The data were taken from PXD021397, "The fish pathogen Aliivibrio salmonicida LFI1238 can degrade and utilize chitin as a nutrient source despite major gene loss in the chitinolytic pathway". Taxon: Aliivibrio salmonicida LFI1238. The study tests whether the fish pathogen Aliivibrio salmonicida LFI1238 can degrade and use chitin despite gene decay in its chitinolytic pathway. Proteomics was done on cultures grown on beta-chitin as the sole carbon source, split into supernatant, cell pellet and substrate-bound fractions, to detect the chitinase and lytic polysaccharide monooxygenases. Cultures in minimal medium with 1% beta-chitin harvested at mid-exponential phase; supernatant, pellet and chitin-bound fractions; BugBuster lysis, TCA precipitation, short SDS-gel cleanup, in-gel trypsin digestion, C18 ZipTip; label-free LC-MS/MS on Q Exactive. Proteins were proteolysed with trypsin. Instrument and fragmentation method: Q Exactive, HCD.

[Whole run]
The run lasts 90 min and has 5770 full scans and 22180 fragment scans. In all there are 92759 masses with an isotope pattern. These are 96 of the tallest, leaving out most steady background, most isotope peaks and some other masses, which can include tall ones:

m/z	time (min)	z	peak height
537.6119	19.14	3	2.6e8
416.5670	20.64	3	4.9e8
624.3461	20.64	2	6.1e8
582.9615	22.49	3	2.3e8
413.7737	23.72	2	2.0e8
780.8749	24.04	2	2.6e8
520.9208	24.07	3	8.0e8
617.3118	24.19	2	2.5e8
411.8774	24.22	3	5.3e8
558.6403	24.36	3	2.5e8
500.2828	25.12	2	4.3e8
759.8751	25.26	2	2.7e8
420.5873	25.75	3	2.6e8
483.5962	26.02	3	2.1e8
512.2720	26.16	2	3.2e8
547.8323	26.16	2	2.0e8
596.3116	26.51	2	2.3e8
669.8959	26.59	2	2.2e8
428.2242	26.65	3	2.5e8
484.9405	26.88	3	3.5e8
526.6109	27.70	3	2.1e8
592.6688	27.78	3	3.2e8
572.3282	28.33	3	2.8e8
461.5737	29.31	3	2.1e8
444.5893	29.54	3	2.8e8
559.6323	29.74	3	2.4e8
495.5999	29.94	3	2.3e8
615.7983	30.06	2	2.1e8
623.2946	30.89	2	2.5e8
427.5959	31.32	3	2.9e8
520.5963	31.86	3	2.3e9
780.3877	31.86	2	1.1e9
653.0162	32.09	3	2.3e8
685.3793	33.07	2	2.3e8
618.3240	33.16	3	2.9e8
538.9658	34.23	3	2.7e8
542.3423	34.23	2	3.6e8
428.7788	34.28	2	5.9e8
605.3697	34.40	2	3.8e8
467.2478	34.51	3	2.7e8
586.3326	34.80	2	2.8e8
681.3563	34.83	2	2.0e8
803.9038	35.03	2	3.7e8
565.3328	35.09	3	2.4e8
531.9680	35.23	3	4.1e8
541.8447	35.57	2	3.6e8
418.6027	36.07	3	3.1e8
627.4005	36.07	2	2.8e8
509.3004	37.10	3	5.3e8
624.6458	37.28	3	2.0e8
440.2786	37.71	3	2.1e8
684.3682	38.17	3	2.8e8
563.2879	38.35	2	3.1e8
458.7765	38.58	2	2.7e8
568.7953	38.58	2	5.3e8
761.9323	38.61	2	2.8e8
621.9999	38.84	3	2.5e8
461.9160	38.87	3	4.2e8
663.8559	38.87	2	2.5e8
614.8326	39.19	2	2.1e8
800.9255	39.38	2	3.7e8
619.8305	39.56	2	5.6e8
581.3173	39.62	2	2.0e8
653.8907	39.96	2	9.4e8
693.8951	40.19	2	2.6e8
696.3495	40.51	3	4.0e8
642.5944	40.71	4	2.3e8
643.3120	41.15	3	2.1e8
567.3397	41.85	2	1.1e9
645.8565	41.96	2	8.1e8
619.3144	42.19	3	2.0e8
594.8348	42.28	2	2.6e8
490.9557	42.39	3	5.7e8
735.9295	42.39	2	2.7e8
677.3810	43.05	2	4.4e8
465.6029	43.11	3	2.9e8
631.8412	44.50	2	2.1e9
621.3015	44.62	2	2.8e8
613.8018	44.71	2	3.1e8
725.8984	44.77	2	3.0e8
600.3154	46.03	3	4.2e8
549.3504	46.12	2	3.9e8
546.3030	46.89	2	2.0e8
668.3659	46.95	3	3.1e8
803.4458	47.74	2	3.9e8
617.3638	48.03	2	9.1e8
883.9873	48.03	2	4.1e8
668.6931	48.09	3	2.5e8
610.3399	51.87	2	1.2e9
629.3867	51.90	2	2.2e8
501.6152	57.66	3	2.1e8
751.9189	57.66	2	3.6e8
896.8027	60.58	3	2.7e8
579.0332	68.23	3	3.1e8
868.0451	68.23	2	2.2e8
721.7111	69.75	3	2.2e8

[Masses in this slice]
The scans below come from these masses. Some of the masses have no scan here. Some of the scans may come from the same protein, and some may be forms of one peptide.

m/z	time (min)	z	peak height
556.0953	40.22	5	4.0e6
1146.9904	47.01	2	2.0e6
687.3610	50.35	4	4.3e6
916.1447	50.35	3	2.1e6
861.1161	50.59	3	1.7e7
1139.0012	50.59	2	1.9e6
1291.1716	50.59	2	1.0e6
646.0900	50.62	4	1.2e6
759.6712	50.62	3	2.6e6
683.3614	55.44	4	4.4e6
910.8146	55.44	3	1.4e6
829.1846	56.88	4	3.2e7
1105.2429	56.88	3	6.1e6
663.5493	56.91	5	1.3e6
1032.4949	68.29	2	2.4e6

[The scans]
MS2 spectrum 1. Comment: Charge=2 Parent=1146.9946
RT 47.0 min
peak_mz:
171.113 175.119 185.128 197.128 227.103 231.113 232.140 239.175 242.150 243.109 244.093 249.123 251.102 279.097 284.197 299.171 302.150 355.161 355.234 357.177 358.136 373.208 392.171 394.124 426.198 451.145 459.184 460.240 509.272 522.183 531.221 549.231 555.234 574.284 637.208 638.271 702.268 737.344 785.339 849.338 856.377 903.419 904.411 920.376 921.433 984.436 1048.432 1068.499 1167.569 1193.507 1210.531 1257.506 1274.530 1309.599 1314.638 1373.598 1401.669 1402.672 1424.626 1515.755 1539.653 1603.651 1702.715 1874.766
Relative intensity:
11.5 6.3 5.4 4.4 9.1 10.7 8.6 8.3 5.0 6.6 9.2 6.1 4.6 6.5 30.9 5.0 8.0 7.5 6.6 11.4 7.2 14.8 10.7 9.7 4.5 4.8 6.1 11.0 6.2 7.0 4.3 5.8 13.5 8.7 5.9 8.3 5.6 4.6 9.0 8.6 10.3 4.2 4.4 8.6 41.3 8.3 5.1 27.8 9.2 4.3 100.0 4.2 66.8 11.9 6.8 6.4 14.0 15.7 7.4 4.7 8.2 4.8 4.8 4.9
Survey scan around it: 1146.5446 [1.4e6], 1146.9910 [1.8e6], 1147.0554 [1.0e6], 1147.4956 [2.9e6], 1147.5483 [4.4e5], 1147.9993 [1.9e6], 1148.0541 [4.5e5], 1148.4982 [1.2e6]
Best candidate: GLLAGDYDDVPEQAFM[Oxidation]YC[Carbamidomethyl]GR
Estimated confidence: 99%
Source protein: ATP synthase subunit beta (atpD, B6EHG4)
Peak annotations: [(171.113, "b2"), (175.119, "y1"), (232.140, "y2"), (242.150, "LAG internal"), (244.093, "AGD internal"), (284.197, "b3"), (355.161, "PEQ internal"), (355.234, "b4"), (357.177, "LAGD internal"), (392.171, "y3"), (394.124, "DYD internal"), (426.198, "PEQA internal"), (451.145, "GDYD internal"), (509.272, "b6-H2O"), (555.234, "y4"), (638.271, "y5-CH4SO"), (702.268, "y5"), (785.339, "y6-CH4SO"), (849.338, "y6"), (856.377, "y7-CH4SO"), (920.376, "y7"), (984.436, "y8-CH4SO"), (1048.432, "y8"), (1210.531, "y10-CH4SO"), (1257.506, "y10-NH3"), (1274.530, "y10"), (1309.599, "y11-CH4SO"), (1424.626, "y12-CH4SO"), (1539.653, "y13-CH4SO"), (1603.651, "y13"), (1702.715, "y14-CH4SO"), (1874.766, "y16-CH4SO")]

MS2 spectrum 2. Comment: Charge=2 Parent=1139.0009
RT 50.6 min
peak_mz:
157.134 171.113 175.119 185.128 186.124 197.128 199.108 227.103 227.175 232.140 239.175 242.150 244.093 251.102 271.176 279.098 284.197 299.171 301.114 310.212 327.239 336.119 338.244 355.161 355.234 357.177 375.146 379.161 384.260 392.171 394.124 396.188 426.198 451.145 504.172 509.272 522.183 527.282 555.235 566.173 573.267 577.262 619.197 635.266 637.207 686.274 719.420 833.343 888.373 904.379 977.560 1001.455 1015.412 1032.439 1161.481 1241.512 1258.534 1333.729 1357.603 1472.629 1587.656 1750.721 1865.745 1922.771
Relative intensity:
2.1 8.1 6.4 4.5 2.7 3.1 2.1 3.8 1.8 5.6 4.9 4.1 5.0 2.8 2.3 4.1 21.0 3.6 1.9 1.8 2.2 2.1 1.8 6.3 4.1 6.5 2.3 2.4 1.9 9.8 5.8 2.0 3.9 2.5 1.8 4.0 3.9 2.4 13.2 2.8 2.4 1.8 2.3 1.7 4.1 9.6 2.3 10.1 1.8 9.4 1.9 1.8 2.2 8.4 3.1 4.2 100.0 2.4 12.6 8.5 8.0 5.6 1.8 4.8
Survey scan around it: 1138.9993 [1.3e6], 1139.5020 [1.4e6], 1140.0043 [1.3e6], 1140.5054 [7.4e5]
Against scan 1, the neutral mass is about 15.99 Da lighter. The peaks in common include that scan's b2, b3, b4, y1, y2, y3 and y4. Moved by the same mass: that scan's y5 to 686.274, y6 to 833.343, y7 to 904.379, y8 to 1032.439, y10 to 1258.534.
Best candidate: GLLAGDYDDVPEQAFMYC[Carbamidomethyl]GR
Estimated confidence: 99%
Source protein: ATP synthase subunit beta (atpD, B6EHG4)
Peak annotations: [(157.134, "LA-CO internal"), (171.113, "b2"), (175.119, "y1"), (185.128, "LA internal"), (197.128, "VP internal"), (199.108, "PE-CO internal"), (227.103, "PE internal"), (227.175, "LL internal"), (232.140, "y2"), (242.150, "LAG internal"), (244.093, "AGD internal"), (251.102, "DY-CO internal"), (279.098, "DY internal"), (284.197, "b3"), (327.239, "a4"), (336.119, "GDY internal"), (355.161, "PEQ internal"), (355.234, "b4"), (357.177, "LAGD internal"), (375.146, "y3-NH3"), (392.171, "y3"), (394.124, "DYD internal"), (426.198, "PEQA internal"), (451.145, "GDYD internal"), (509.272, "b6-H2O"), (527.282, "b6"), (555.235, "y4"), (573.267, "PEQAF internal"), (686.274, "y5"), (833.343, "y6"), (904.379, "y7"), (1001.455, "b10-H2O"), (1015.412, "y8-NH3"), (1032.439, "y8"), (1161.481, "y9"), (1241.512, "y10-NH3"), (1258.534, "y10"), (1357.603, "y11"), (1472.629, "y12"), (1587.656, "y13"), (1750.721, "y14"), (1865.745, "y15"), (1922.771, "y16")]

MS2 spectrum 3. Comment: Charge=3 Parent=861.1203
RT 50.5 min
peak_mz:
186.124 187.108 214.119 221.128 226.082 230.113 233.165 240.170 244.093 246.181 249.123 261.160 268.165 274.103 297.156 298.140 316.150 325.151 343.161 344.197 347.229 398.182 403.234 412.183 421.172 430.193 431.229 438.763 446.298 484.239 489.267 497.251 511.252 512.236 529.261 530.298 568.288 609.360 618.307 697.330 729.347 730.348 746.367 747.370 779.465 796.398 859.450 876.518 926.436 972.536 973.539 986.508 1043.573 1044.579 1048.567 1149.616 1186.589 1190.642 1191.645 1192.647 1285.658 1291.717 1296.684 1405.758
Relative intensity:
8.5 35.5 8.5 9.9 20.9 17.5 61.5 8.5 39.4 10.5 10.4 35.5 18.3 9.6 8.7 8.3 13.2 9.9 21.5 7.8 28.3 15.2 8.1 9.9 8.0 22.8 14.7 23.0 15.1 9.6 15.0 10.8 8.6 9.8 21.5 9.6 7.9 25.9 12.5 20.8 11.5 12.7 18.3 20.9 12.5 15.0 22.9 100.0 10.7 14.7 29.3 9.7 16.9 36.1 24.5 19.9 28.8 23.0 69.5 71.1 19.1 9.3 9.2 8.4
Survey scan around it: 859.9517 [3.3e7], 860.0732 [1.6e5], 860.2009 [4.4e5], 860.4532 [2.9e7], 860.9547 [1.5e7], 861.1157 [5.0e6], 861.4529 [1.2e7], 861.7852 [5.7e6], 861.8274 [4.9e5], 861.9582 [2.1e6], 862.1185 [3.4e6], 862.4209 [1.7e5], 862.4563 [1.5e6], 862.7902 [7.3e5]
Best candidate: FLTQPYHVAEVFTGDPGIYVSLK
Estimated confidence: 99%
Source protein: ATP synthase subunit beta (atpD, B6EHG4)
Peak annotations: [(233.165, "a2"), (261.160, "b2"), (268.165, "PGI internal"), (274.103, "TGD internal"), (344.197, "b3-H2O"), (347.229, "y3"), (398.182, "PYH internal"), (421.172, "FTGD internal"), (431.229, "PGIY internal"), (438.763, "y8++"), (446.298, "y4"), (497.251, "PYHV internal"), (530.298, "PGIYV internal"), (568.288, "PYHVA internal"), (609.360, "y5"), (697.330, "PYHVAE internal"), (779.465, "y7"), (876.518, "y8"), (973.539, "y9-H2O"), (986.508, "b8"), (1048.567, "y10"), (1149.616, "y11"), (1186.589, "b10"), (1285.658, "b11"), (1296.684, "y12")]
Likely co-fragmented peptide: SVENVFALIQENEVK (2+, m/z 859.95): b2 187.108, y2 246.181, b3 316.150, b4 430.193, y4 489.267, b5 529.261, y5 618.307, y6 746.367, b7 747.370, y7 859.450, y8 972.536, y9 1043.573, y10 1190.642

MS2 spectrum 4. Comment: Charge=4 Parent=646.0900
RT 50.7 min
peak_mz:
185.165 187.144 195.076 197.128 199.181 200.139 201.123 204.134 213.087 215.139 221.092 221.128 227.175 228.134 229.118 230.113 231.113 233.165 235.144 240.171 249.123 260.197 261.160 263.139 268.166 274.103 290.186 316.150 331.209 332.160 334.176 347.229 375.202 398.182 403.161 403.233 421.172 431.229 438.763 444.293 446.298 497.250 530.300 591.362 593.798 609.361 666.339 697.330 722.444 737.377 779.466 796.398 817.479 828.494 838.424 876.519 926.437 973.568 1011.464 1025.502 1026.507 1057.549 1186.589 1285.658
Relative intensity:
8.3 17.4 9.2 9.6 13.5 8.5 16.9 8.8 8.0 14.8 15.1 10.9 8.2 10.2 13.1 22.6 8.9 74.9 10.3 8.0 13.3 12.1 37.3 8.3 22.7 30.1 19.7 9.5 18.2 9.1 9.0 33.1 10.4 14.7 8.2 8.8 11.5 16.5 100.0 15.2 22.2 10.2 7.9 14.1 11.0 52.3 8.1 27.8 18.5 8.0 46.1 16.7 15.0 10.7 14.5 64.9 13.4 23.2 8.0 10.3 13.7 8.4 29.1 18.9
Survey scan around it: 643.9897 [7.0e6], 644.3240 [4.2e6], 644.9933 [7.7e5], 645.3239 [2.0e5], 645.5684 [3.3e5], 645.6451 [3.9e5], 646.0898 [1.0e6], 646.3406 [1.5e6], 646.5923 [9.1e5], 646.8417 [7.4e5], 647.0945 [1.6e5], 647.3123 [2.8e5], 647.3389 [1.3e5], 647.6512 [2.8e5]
The same neutral mass as scan 3, in a different charge state and at about the same time. Shared peaks include scan 3's b10, b11, y3, y4, y5, y7, y8 and y8++.
Best candidate: FLTQPYHVAEVFTGDPGIYVSLK
Estimated confidence: 99%
Source protein: ATP synthase subunit beta (atpD, B6EHG4)
Peak annotations: [(201.123, "SL internal"), (213.087, "DP internal"), (215.139, "y4-NH3++"), (221.128, "FT-CO internal"), (229.118, "EV internal"), (230.113, "TQ internal"), (231.113, "FT-H2O internal"), (233.165, "a2"), (235.144, "YV-CO internal"), (249.123, "FT internal"), (260.197, "y2"), (261.160, "b2"), (263.139, "YV internal"), (268.166, "PGI internal"), (274.103, "TGD internal"), (334.176, "GIY internal"), (347.229, "y3"), (398.182, "PYH internal"), (421.172, "FTGD internal"), (431.229, "PGIY internal"), (438.763, "y8++"), (446.298, "y4"), (497.250, "PYHV internal"), (530.300, "PGIYV internal"), (593.798, "b10++"), (609.361, "y5"), (697.330, "PYHVAE internal"), (722.444, "y6"), (779.466, "y7"), (876.519, "y8"), (1057.549, "b9"), (1186.589, "b10"), (1285.658, "b11")]

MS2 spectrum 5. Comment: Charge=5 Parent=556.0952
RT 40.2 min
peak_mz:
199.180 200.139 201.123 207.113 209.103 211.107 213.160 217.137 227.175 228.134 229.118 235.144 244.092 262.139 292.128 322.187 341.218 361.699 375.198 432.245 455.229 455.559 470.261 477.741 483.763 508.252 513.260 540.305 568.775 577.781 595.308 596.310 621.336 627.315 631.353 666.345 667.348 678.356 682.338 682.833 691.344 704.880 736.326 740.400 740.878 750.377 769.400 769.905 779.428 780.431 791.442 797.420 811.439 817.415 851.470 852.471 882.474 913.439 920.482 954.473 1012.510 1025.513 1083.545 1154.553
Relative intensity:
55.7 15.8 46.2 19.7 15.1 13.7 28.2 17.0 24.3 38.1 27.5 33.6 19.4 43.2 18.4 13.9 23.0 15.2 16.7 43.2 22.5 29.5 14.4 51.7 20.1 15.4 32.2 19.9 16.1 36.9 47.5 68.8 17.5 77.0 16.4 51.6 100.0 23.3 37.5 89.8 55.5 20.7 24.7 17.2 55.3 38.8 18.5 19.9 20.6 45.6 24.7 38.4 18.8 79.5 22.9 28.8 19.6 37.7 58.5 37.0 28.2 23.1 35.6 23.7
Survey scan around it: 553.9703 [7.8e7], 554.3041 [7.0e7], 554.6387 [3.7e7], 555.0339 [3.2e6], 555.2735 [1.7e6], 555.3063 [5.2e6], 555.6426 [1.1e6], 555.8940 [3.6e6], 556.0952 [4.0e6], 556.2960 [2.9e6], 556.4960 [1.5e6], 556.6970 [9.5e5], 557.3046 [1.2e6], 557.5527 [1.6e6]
Best candidate: not identified

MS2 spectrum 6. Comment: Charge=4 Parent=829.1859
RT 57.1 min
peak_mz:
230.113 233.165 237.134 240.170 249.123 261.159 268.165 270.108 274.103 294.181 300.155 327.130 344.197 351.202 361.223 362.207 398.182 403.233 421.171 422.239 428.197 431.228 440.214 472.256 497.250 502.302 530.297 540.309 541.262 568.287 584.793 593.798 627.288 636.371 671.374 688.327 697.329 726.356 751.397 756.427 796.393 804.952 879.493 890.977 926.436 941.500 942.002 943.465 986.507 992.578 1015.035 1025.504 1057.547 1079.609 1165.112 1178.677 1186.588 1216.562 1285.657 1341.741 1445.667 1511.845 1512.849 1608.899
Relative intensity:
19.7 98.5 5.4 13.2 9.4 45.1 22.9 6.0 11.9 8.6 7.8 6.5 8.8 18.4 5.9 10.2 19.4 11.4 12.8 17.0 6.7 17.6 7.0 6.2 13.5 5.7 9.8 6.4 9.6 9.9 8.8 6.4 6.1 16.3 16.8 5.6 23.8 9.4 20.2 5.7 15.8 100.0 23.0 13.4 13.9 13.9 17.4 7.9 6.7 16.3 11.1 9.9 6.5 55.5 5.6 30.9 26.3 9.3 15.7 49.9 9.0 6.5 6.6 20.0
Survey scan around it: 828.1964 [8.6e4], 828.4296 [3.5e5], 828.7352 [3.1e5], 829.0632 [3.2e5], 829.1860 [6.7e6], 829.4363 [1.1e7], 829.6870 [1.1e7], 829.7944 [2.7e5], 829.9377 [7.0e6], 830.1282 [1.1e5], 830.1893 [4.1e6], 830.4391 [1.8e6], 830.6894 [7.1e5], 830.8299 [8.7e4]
Relative to scan 3, this peptide measures about 732.38 Da heavier. Recurring here: that scan's b2, b8, b10 and b11. Shifted by that mass: scan 3's y3 to 1079.609 (y10 here), y4 to 1178.677 (y11 here), y5 to 1341.741 (y12 here), y7 to 1511.845 (y14 here), y8 to 1608.899 (y15 here).
Best candidate: FLTQPYHVAEVFTGDPGIYVSLKDTLAGFK
Estimated confidence: 99%
Source protein: ATP synthase subunit beta (atpD, B6EHG4)
Peak annotations: [(230.113, "TQ internal"), (233.165, "a2"), (237.134, "HV internal"), (249.123, "FT internal"), (261.159, "b2"), (268.165, "y5++"), (270.108, "GDP internal"), (274.103, "TGD internal"), (294.181, "y2"), (300.155, "VAE internal"), (327.130, "GDPG internal"), (344.197, "b3-H2O"), (351.202, "y3"), (362.207, "b3"), (398.182, "PYH internal"), (421.171, "FTGD internal"), (422.239, "y4"), (431.228, "PGIY internal"), (472.256, "b4-H2O"), (497.250, "PYHV internal"), (530.297, "PGIYV internal"), (540.309, "y10++"), (568.287, "PYHVA internal"), (584.793, "b10-H2O++"), (593.798, "b10++"), (636.371, "y6"), (671.374, "y12++"), (697.329, "PYHVAE internal"), (751.397, "y7"), (756.427, "y14++"), (804.952, "y15++"), (879.493, "y8"), (890.977, "y17++"), (941.500, "y18++"), (942.002, "y18++ isotope"), (986.507, "b8"), (992.578, "y9"), (1015.035, "y19++"), (1057.547, "b9"), (1079.609, "y10"), (1178.677, "y11"), (1186.588, "b10"), (1285.657, "b11"), (1341.741, "y12"), (1511.845, "y14"), (1512.849, "y14 isotope"), (1608.899, "y15")]

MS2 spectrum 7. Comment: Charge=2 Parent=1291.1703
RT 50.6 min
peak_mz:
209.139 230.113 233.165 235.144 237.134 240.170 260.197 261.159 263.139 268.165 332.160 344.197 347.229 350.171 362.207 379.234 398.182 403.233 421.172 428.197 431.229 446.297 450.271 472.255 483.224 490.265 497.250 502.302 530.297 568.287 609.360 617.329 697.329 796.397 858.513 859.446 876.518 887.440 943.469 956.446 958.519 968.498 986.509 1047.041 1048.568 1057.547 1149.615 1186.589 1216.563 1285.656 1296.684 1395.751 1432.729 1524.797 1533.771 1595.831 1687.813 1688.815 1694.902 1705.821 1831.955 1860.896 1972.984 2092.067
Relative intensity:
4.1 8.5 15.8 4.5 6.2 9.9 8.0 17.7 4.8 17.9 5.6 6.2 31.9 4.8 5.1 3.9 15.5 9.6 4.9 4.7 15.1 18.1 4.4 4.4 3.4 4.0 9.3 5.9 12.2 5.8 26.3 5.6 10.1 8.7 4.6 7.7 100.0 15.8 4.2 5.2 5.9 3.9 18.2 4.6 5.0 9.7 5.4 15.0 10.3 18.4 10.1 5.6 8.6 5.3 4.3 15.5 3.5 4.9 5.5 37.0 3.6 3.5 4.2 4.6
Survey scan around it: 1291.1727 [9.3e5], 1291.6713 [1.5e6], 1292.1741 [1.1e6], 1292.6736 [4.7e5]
The same neutral mass as scan 4, at another charge and at about the same time. Recurring here: scan 4's b9, b10, b11, y2, y3, y4, y5 and y8.
Best candidate: FLTQPYHVAEVFTGDPGIYVSLK
Estimated confidence: 99%
Source protein: ATP synthase subunit beta (atpD, B6EHG4)
Peak annotations: [(209.139, "HV-CO internal"), (230.113, "TQ internal"), (233.165, "a2"), (235.144, "YV-CO internal"), (237.134, "HV internal"), (260.197, "y2"), (261.159, "b2"), (263.139, "YV internal"), (268.165, "PGI internal"), (332.160, "YVS-H2O internal"), (344.197, "b3-H2O"), (347.229, "y3"), (350.171, "YVS internal"), (362.207, "b3"), (398.182, "PYH internal"), (421.172, "FTGD internal"), (431.229, "PGIY internal"), (446.297, "y4"), (472.255, "b4-H2O"), (490.265, "b4"), (497.250, "PYHV internal"), (530.297, "PGIYV internal"), (568.287, "PYHVA internal"), (609.360, "y5"), (617.329, "PGIYVS internal"), (697.329, "PYHVAE internal"), (858.513, "y8-H2O"), (859.446, "a7"), (876.518, "y8"), (887.440, "b7"), (958.519, "a8"), (968.498, "b8-H2O"), (986.509, "b8"), (1048.568, "y10"), (1057.547, "b9"), (1149.615, "y11"), (1186.589, "b10"), (1285.656, "b11"), (1296.684, "y12"), (1395.751, "y13"), (1432.729, "b12"), (1524.797, "y14"), (1533.771, "b13"), (1595.831, "y15"), (1687.813, "b15-H2O"), (1688.815, "b15-H2O isotope"), (1694.902, "y16"), (1705.821, "b15"), (1831.955, "y17"), (1972.984, "b18"), (2092.067, "y19")]

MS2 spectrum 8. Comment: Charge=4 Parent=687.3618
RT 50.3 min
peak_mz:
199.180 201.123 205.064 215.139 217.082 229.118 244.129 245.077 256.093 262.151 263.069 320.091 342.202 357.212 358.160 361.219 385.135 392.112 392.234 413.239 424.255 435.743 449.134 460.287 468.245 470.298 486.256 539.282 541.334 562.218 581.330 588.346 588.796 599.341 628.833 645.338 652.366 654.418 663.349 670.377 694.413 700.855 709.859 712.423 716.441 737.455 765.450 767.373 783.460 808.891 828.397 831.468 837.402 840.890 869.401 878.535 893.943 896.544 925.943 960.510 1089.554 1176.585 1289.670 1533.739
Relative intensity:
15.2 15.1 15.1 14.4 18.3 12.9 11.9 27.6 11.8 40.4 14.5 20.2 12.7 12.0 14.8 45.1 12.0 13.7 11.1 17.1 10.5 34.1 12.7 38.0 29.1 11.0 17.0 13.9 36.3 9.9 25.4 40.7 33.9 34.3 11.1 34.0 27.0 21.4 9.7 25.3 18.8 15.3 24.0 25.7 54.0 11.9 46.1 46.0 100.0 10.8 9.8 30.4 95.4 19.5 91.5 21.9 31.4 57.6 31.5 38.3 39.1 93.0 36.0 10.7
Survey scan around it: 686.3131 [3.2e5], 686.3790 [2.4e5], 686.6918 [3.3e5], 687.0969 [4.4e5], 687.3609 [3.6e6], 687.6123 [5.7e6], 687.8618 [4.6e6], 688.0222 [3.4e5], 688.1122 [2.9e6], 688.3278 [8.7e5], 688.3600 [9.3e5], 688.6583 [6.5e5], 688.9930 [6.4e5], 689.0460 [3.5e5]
Best candidate: ELKDIIAILGM[Oxidation]DELSEEDKQVVSR
Estimated confidence: 99%
Source protein: ATP synthase subunit beta (atpD, B6EHG4)
Peak annotations: [(201.123, "LS internal"), (205.064, "GM[Oxidation] internal"), (215.139, "a2"), (217.082, "SE internal"), (229.118, "DI internal"), (244.129, "KD internal"), (245.077, "DE internal"), (262.151, "y2"), (263.069, "M[Oxidation]D internal"), (320.091, "GM[Oxidation]D internal"), (342.202, "DII internal"), (357.212, "LKD internal"), (358.160, "DEL internal"), (361.219, "y3"), (392.112, "M[Oxidation]DE internal"), (392.234, "b7++"), (413.239, "DIIA internal"), (449.134, "GM[Oxidation]DE internal"), (460.287, "y4"), (468.245, "b4-H2O"), (470.298, "LKDI internal"), (486.256, "b4"), (581.330, "b5-H2O"), (588.346, "y5"), (588.796, "y10++"), (599.341, "b5"), (645.338, "y11++"), (694.413, "b6-H2O"), (700.855, "y12-H2O++"), (709.859, "y12++"), (712.423, "b6"), (716.441, "y6"), (765.450, "b7-H2O"), (767.373, "y13++"), (783.460, "b7"), (808.891, "y14-CH4SO++"), (831.468, "y7"), (837.402, "y15-CH4SO++"), (840.890, "y14++"), (869.401, "y15++"), (878.535, "b8-H2O"), (893.943, "y16-CH4SO++"), (896.544, "b8"), (925.943, "y16++"), (960.510, "y8"), (1089.554, "y9"), (1176.585, "y10"), (1289.670, "y11"), (1533.739, "y13")]

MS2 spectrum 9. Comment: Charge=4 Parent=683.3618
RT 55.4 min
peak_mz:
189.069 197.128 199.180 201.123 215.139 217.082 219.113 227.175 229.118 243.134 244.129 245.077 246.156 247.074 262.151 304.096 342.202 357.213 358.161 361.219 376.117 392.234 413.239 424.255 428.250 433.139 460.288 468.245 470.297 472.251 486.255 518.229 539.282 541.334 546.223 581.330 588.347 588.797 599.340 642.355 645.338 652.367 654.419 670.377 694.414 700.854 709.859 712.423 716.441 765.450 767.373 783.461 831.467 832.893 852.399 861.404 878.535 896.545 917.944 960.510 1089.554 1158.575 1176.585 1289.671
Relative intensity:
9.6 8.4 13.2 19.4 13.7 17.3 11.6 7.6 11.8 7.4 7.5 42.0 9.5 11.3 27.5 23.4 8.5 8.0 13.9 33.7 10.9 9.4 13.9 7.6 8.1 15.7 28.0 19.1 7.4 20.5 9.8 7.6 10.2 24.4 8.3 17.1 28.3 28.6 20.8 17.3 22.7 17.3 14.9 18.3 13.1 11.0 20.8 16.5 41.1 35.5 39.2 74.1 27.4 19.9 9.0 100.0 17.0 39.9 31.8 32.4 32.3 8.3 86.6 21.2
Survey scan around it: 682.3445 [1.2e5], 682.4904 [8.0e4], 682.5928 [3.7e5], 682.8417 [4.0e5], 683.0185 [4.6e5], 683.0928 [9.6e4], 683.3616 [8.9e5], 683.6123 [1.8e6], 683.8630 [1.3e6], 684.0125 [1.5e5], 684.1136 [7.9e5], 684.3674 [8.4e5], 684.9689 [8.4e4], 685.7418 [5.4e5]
Relative to scan 8, this peptide measures about 16.00 Da lighter. The peaks in common include scan 8's y8, y9, y10, y10++, y11, y11++, y12++ and y13++. Shifted by that mass, divided by the ion's charge: scan 8's y14++ to 832.893, y15++ to 861.404, y16++ to 917.944.
Best candidate: ELKDIIAILGMDELSEEDKQVVSR
Estimated confidence: 99%
Source protein: ATP synthase subunit beta (atpD, B6EHG4)
Peak annotations: [(189.069, "GM internal"), (199.180, "II-CO internal"), (201.123, "LS internal"), (215.139, "a2"), (217.082, "SE internal"), (227.175, "II internal"), (229.118, "DI internal"), (243.134, "b2"), (244.129, "KD internal"), (245.077, "DE internal"), (247.074, "MD internal"), (262.151, "y2"), (304.096, "GMD internal"), (342.202, "DII internal"), (357.213, "LKD internal"), (358.161, "DEL internal"), (361.219, "y3"), (376.117, "MDE internal"), (392.234, "b7++"), (413.239, "DIIA internal"), (433.139, "GMDE internal"), (460.288, "y4"), (468.245, "b4-H2O"), (470.297, "LKDI internal"), (486.255, "b4"), (581.330, "b5-H2O"), (588.347, "y5"), (588.797, "y10++"), (599.340, "b5"), (645.338, "y11++"), (694.414, "b6-H2O"), (700.854, "y12-H2O++"), (709.859, "y12++"), (712.423, "b6"), (716.441, "y6"), (765.450, "b7-H2O"), (767.373, "y13++"), (783.461, "b7"), (831.467, "y7"), (832.893, "y14++"), (852.399, "y15-H2O++"), (861.404, "y15++"), (878.535, "b8-H2O"), (896.545, "b8"), (917.944, "y16++"), (960.510, "y8"), (1089.554, "y9"), (1158.575, "y10-H2O"), (1176.585, "y10"), (1289.671, "y11")]

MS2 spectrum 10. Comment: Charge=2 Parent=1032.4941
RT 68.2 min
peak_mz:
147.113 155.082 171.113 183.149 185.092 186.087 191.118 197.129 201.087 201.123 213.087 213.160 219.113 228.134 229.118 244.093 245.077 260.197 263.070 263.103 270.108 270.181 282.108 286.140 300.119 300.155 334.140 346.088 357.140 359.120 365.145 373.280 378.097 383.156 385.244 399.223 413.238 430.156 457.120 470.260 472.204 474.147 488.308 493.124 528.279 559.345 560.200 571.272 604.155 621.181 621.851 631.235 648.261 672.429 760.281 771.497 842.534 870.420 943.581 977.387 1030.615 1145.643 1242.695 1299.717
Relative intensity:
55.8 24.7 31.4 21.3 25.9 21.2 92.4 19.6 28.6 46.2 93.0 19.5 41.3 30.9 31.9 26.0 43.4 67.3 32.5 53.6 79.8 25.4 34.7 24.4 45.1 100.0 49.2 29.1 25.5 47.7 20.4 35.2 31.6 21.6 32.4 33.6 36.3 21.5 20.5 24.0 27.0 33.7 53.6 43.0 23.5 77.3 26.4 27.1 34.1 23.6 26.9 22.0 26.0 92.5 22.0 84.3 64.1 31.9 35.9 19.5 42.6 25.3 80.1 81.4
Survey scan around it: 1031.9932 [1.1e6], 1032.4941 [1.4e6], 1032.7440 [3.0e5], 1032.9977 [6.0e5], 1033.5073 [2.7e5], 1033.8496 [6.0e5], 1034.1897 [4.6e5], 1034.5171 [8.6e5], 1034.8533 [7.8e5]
Best candidate: no confident match
Some peaks fit a peptide that may have been co-isolated: AFDENAEAEIKNVADVQDDDM[Oxidation]IFDLGPDSTAVLADIIK (4+, m/z 1031.74): y1 147.113, b2 219.113, y2 260.197, b3 334.140, y3 373.280, y4 488.308, y5 559.345, b6 648.261, y6 672.429, y7 771.497, y8 842.534, y9 943.581, b9 977.387, y10 1030.615, y11 1145.643, y12 1242.695, y13 1299.717

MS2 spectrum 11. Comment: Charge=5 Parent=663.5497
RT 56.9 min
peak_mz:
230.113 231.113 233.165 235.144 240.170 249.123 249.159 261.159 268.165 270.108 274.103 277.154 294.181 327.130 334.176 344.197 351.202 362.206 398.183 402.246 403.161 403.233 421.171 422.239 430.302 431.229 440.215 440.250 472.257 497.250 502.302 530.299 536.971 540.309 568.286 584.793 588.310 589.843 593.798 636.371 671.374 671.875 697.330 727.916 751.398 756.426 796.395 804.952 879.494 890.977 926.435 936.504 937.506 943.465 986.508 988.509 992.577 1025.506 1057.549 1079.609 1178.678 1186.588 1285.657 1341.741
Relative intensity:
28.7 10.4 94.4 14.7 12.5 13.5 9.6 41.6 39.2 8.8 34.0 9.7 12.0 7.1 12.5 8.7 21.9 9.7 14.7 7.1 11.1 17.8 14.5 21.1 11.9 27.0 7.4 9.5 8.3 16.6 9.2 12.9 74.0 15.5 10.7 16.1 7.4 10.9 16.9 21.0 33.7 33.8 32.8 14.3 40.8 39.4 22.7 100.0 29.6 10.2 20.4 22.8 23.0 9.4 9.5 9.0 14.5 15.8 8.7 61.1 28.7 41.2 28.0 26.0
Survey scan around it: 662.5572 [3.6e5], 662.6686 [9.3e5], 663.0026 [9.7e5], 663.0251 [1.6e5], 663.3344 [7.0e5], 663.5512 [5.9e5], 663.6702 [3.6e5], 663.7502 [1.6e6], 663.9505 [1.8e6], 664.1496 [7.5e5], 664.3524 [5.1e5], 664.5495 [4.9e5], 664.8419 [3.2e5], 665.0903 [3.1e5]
Same neutral mass as scan 6, in a different charge state and at about the same time. Shared peaks include that scan's y10, y10++, y11, y12, y12++, y14++, y15++ and y17++.
Best candidate: FLTQPYHVAEVFTGDPGIYVSLKDTLAGFK
Estimated confidence: 99%
Source protein: ATP synthase subunit beta (atpD, B6EHG4)
Peak annotations: [(230.113, "TQ internal"), (231.113, "FT-H2O internal"), (233.165, "a2"), (249.123, "FT internal"), (261.159, "b2"), (268.165, "y5++"), (270.108, "GDP internal"), (274.103, "TGD internal"), (277.154, "y2-NH3"), (294.181, "y2"), (327.130, "GDPG internal"), (334.176, "y3-NH3"), (344.197, "b3-H2O"), (351.202, "y3"), (362.206, "b3"), (398.183, "PYH internal"), (421.171, "FTGD internal"), (422.239, "y4"), (431.229, "PGIY internal"), (440.250, "y8++"), (472.257, "b4-H2O"), (497.250, "PYHV internal"), (530.299, "PGIYV internal"), (536.971, "y15+++"), (540.309, "y10++"), (568.286, "PYHVA internal"), (584.793, "b10-H2O++"), (589.843, "y11++"), (593.798, "b10++"), (636.371, "y6"), (671.374, "y12++"), (671.875, "y12++ isotope"), (697.330, "PYHVAE internal"), (727.916, "y13++"), (751.398, "y7"), (756.426, "y14++"), (804.952, "y15++"), (879.494, "y8"), (890.977, "y17++"), (986.508, "b8"), (988.509, "b27+++"), (992.577, "y9"), (1057.549, "b9"), (1079.609, "y10"), (1178.678, "y11"), (1186.588, "b10"), (1285.657, "b11"), (1341.741, "y12")]

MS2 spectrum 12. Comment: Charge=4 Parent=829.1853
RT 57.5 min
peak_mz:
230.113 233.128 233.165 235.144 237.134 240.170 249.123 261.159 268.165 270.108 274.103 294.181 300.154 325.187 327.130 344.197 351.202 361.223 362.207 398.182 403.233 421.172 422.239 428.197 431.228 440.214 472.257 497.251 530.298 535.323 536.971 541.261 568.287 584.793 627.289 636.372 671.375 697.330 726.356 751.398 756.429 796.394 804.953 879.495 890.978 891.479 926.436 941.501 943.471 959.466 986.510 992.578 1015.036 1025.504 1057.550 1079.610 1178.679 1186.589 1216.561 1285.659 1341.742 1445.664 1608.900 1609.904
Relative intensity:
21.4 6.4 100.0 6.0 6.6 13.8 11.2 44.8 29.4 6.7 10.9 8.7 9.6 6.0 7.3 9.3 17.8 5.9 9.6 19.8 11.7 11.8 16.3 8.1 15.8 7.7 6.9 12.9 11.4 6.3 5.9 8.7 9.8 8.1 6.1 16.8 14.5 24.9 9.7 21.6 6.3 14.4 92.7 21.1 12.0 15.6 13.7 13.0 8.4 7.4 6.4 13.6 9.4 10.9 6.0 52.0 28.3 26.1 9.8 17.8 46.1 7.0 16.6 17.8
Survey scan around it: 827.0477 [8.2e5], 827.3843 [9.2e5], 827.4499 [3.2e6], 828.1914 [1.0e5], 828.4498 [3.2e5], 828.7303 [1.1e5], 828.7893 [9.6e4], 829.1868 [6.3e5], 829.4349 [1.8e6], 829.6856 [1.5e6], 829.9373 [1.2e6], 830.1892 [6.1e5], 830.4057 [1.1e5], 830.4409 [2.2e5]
The same neutral mass as scan 11, at another charge. Shared peaks include that scan's y10, y11, y12, y12++, y14++, y15++, y15+++ and y17++.
Best candidate: FLTQPYHVAEVFTGDPGIYVSLKDTLAGFK
Estimated confidence: 99%
Source protein: ATP synthase subunit beta (atpD, B6EHG4)
Peak annotations: [(230.113, "TQ internal"), (233.165, "a2"), (237.134, "HV internal"), (249.123, "FT internal"), (261.159, "b2"), (268.165, "y5++"), (270.108, "GDP internal"), (274.103, "TGD internal"), (294.181, "y2"), (300.154, "VAE internal"), (327.130, "GDPG internal"), (344.197, "b3-H2O"), (351.202, "y3"), (362.207, "b3"), (398.182, "PYH internal"), (421.172, "FTGD internal"), (422.239, "y4"), (431.228, "PGIY internal"), (472.257, "b4-H2O"), (497.251, "PYHV internal"), (530.298, "PGIYV internal"), (535.323, "y5"), (536.971, "y15+++"), (568.287, "PYHVA internal"), (584.793, "b10-H2O++"), (636.372, "y6"), (671.375, "y12++"), (697.330, "PYHVAE internal"), (751.398, "y7"), (756.429, "y14++"), (804.953, "y15++"), (879.495, "y8"), (890.978, "y17++"), (891.479, "y17++ isotope"), (941.501, "y18++"), (986.510, "b8"), (992.578, "y9"), (1015.036, "y19++"), (1057.550, "b9"), (1079.610, "y10"), (1178.679, "y11"), (1186.589, "b10"), (1285.659, "b11"), (1341.742, "y12"), (1608.900, "y15"), (1609.904, "y15 isotope")]

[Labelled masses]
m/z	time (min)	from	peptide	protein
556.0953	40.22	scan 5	unassigned	-
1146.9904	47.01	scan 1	GLLAGDYDDVPEQAFM[Oxidation]YC[Carbamidomethyl]GR	atpD
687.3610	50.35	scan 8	ELKDIIAILGM[Oxidation]DELSEEDKQVVSR	atpD
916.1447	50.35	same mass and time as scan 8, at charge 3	ELKDIIAILGM[Oxidation]DELSEEDKQVVSR	atpD
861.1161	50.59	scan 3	FLTQPYHVAEVFTGDPGIYVSLK	atpD
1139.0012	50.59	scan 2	GLLAGDYDDVPEQAFMYC[Carbamidomethyl]GR	atpD
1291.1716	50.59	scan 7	FLTQPYHVAEVFTGDPGIYVSLK	atpD
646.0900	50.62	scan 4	FLTQPYHVAEVFTGDPGIYVSLK	atpD
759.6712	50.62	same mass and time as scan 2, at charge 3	GLLAGDYDDVPEQAFMYC[Carbamidomethyl]GR	atpD
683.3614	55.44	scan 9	ELKDIIAILGMDELSEEDKQVVSR	atpD
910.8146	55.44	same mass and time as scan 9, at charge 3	ELKDIIAILGMDELSEEDKQVVSR	atpD
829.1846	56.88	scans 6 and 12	FLTQPYHVAEVFTGDPGIYVSLKDTLAGFK	atpD
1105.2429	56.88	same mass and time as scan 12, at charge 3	FLTQPYHVAEVFTGDPGIYVSLKDTLAGFK	atpD
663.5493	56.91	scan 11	FLTQPYHVAEVFTGDPGIYVSLKDTLAGFK	atpD
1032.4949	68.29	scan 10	unassigned	-

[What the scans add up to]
- Scans 1, 2, 3, 4, 6, 7, 8, 9, 11 and 12: 4 peptides of ATP synthase subunit beta (atpD, B6EHG4). These scans cover residues 377-400 and 407-456 of its 467 residues.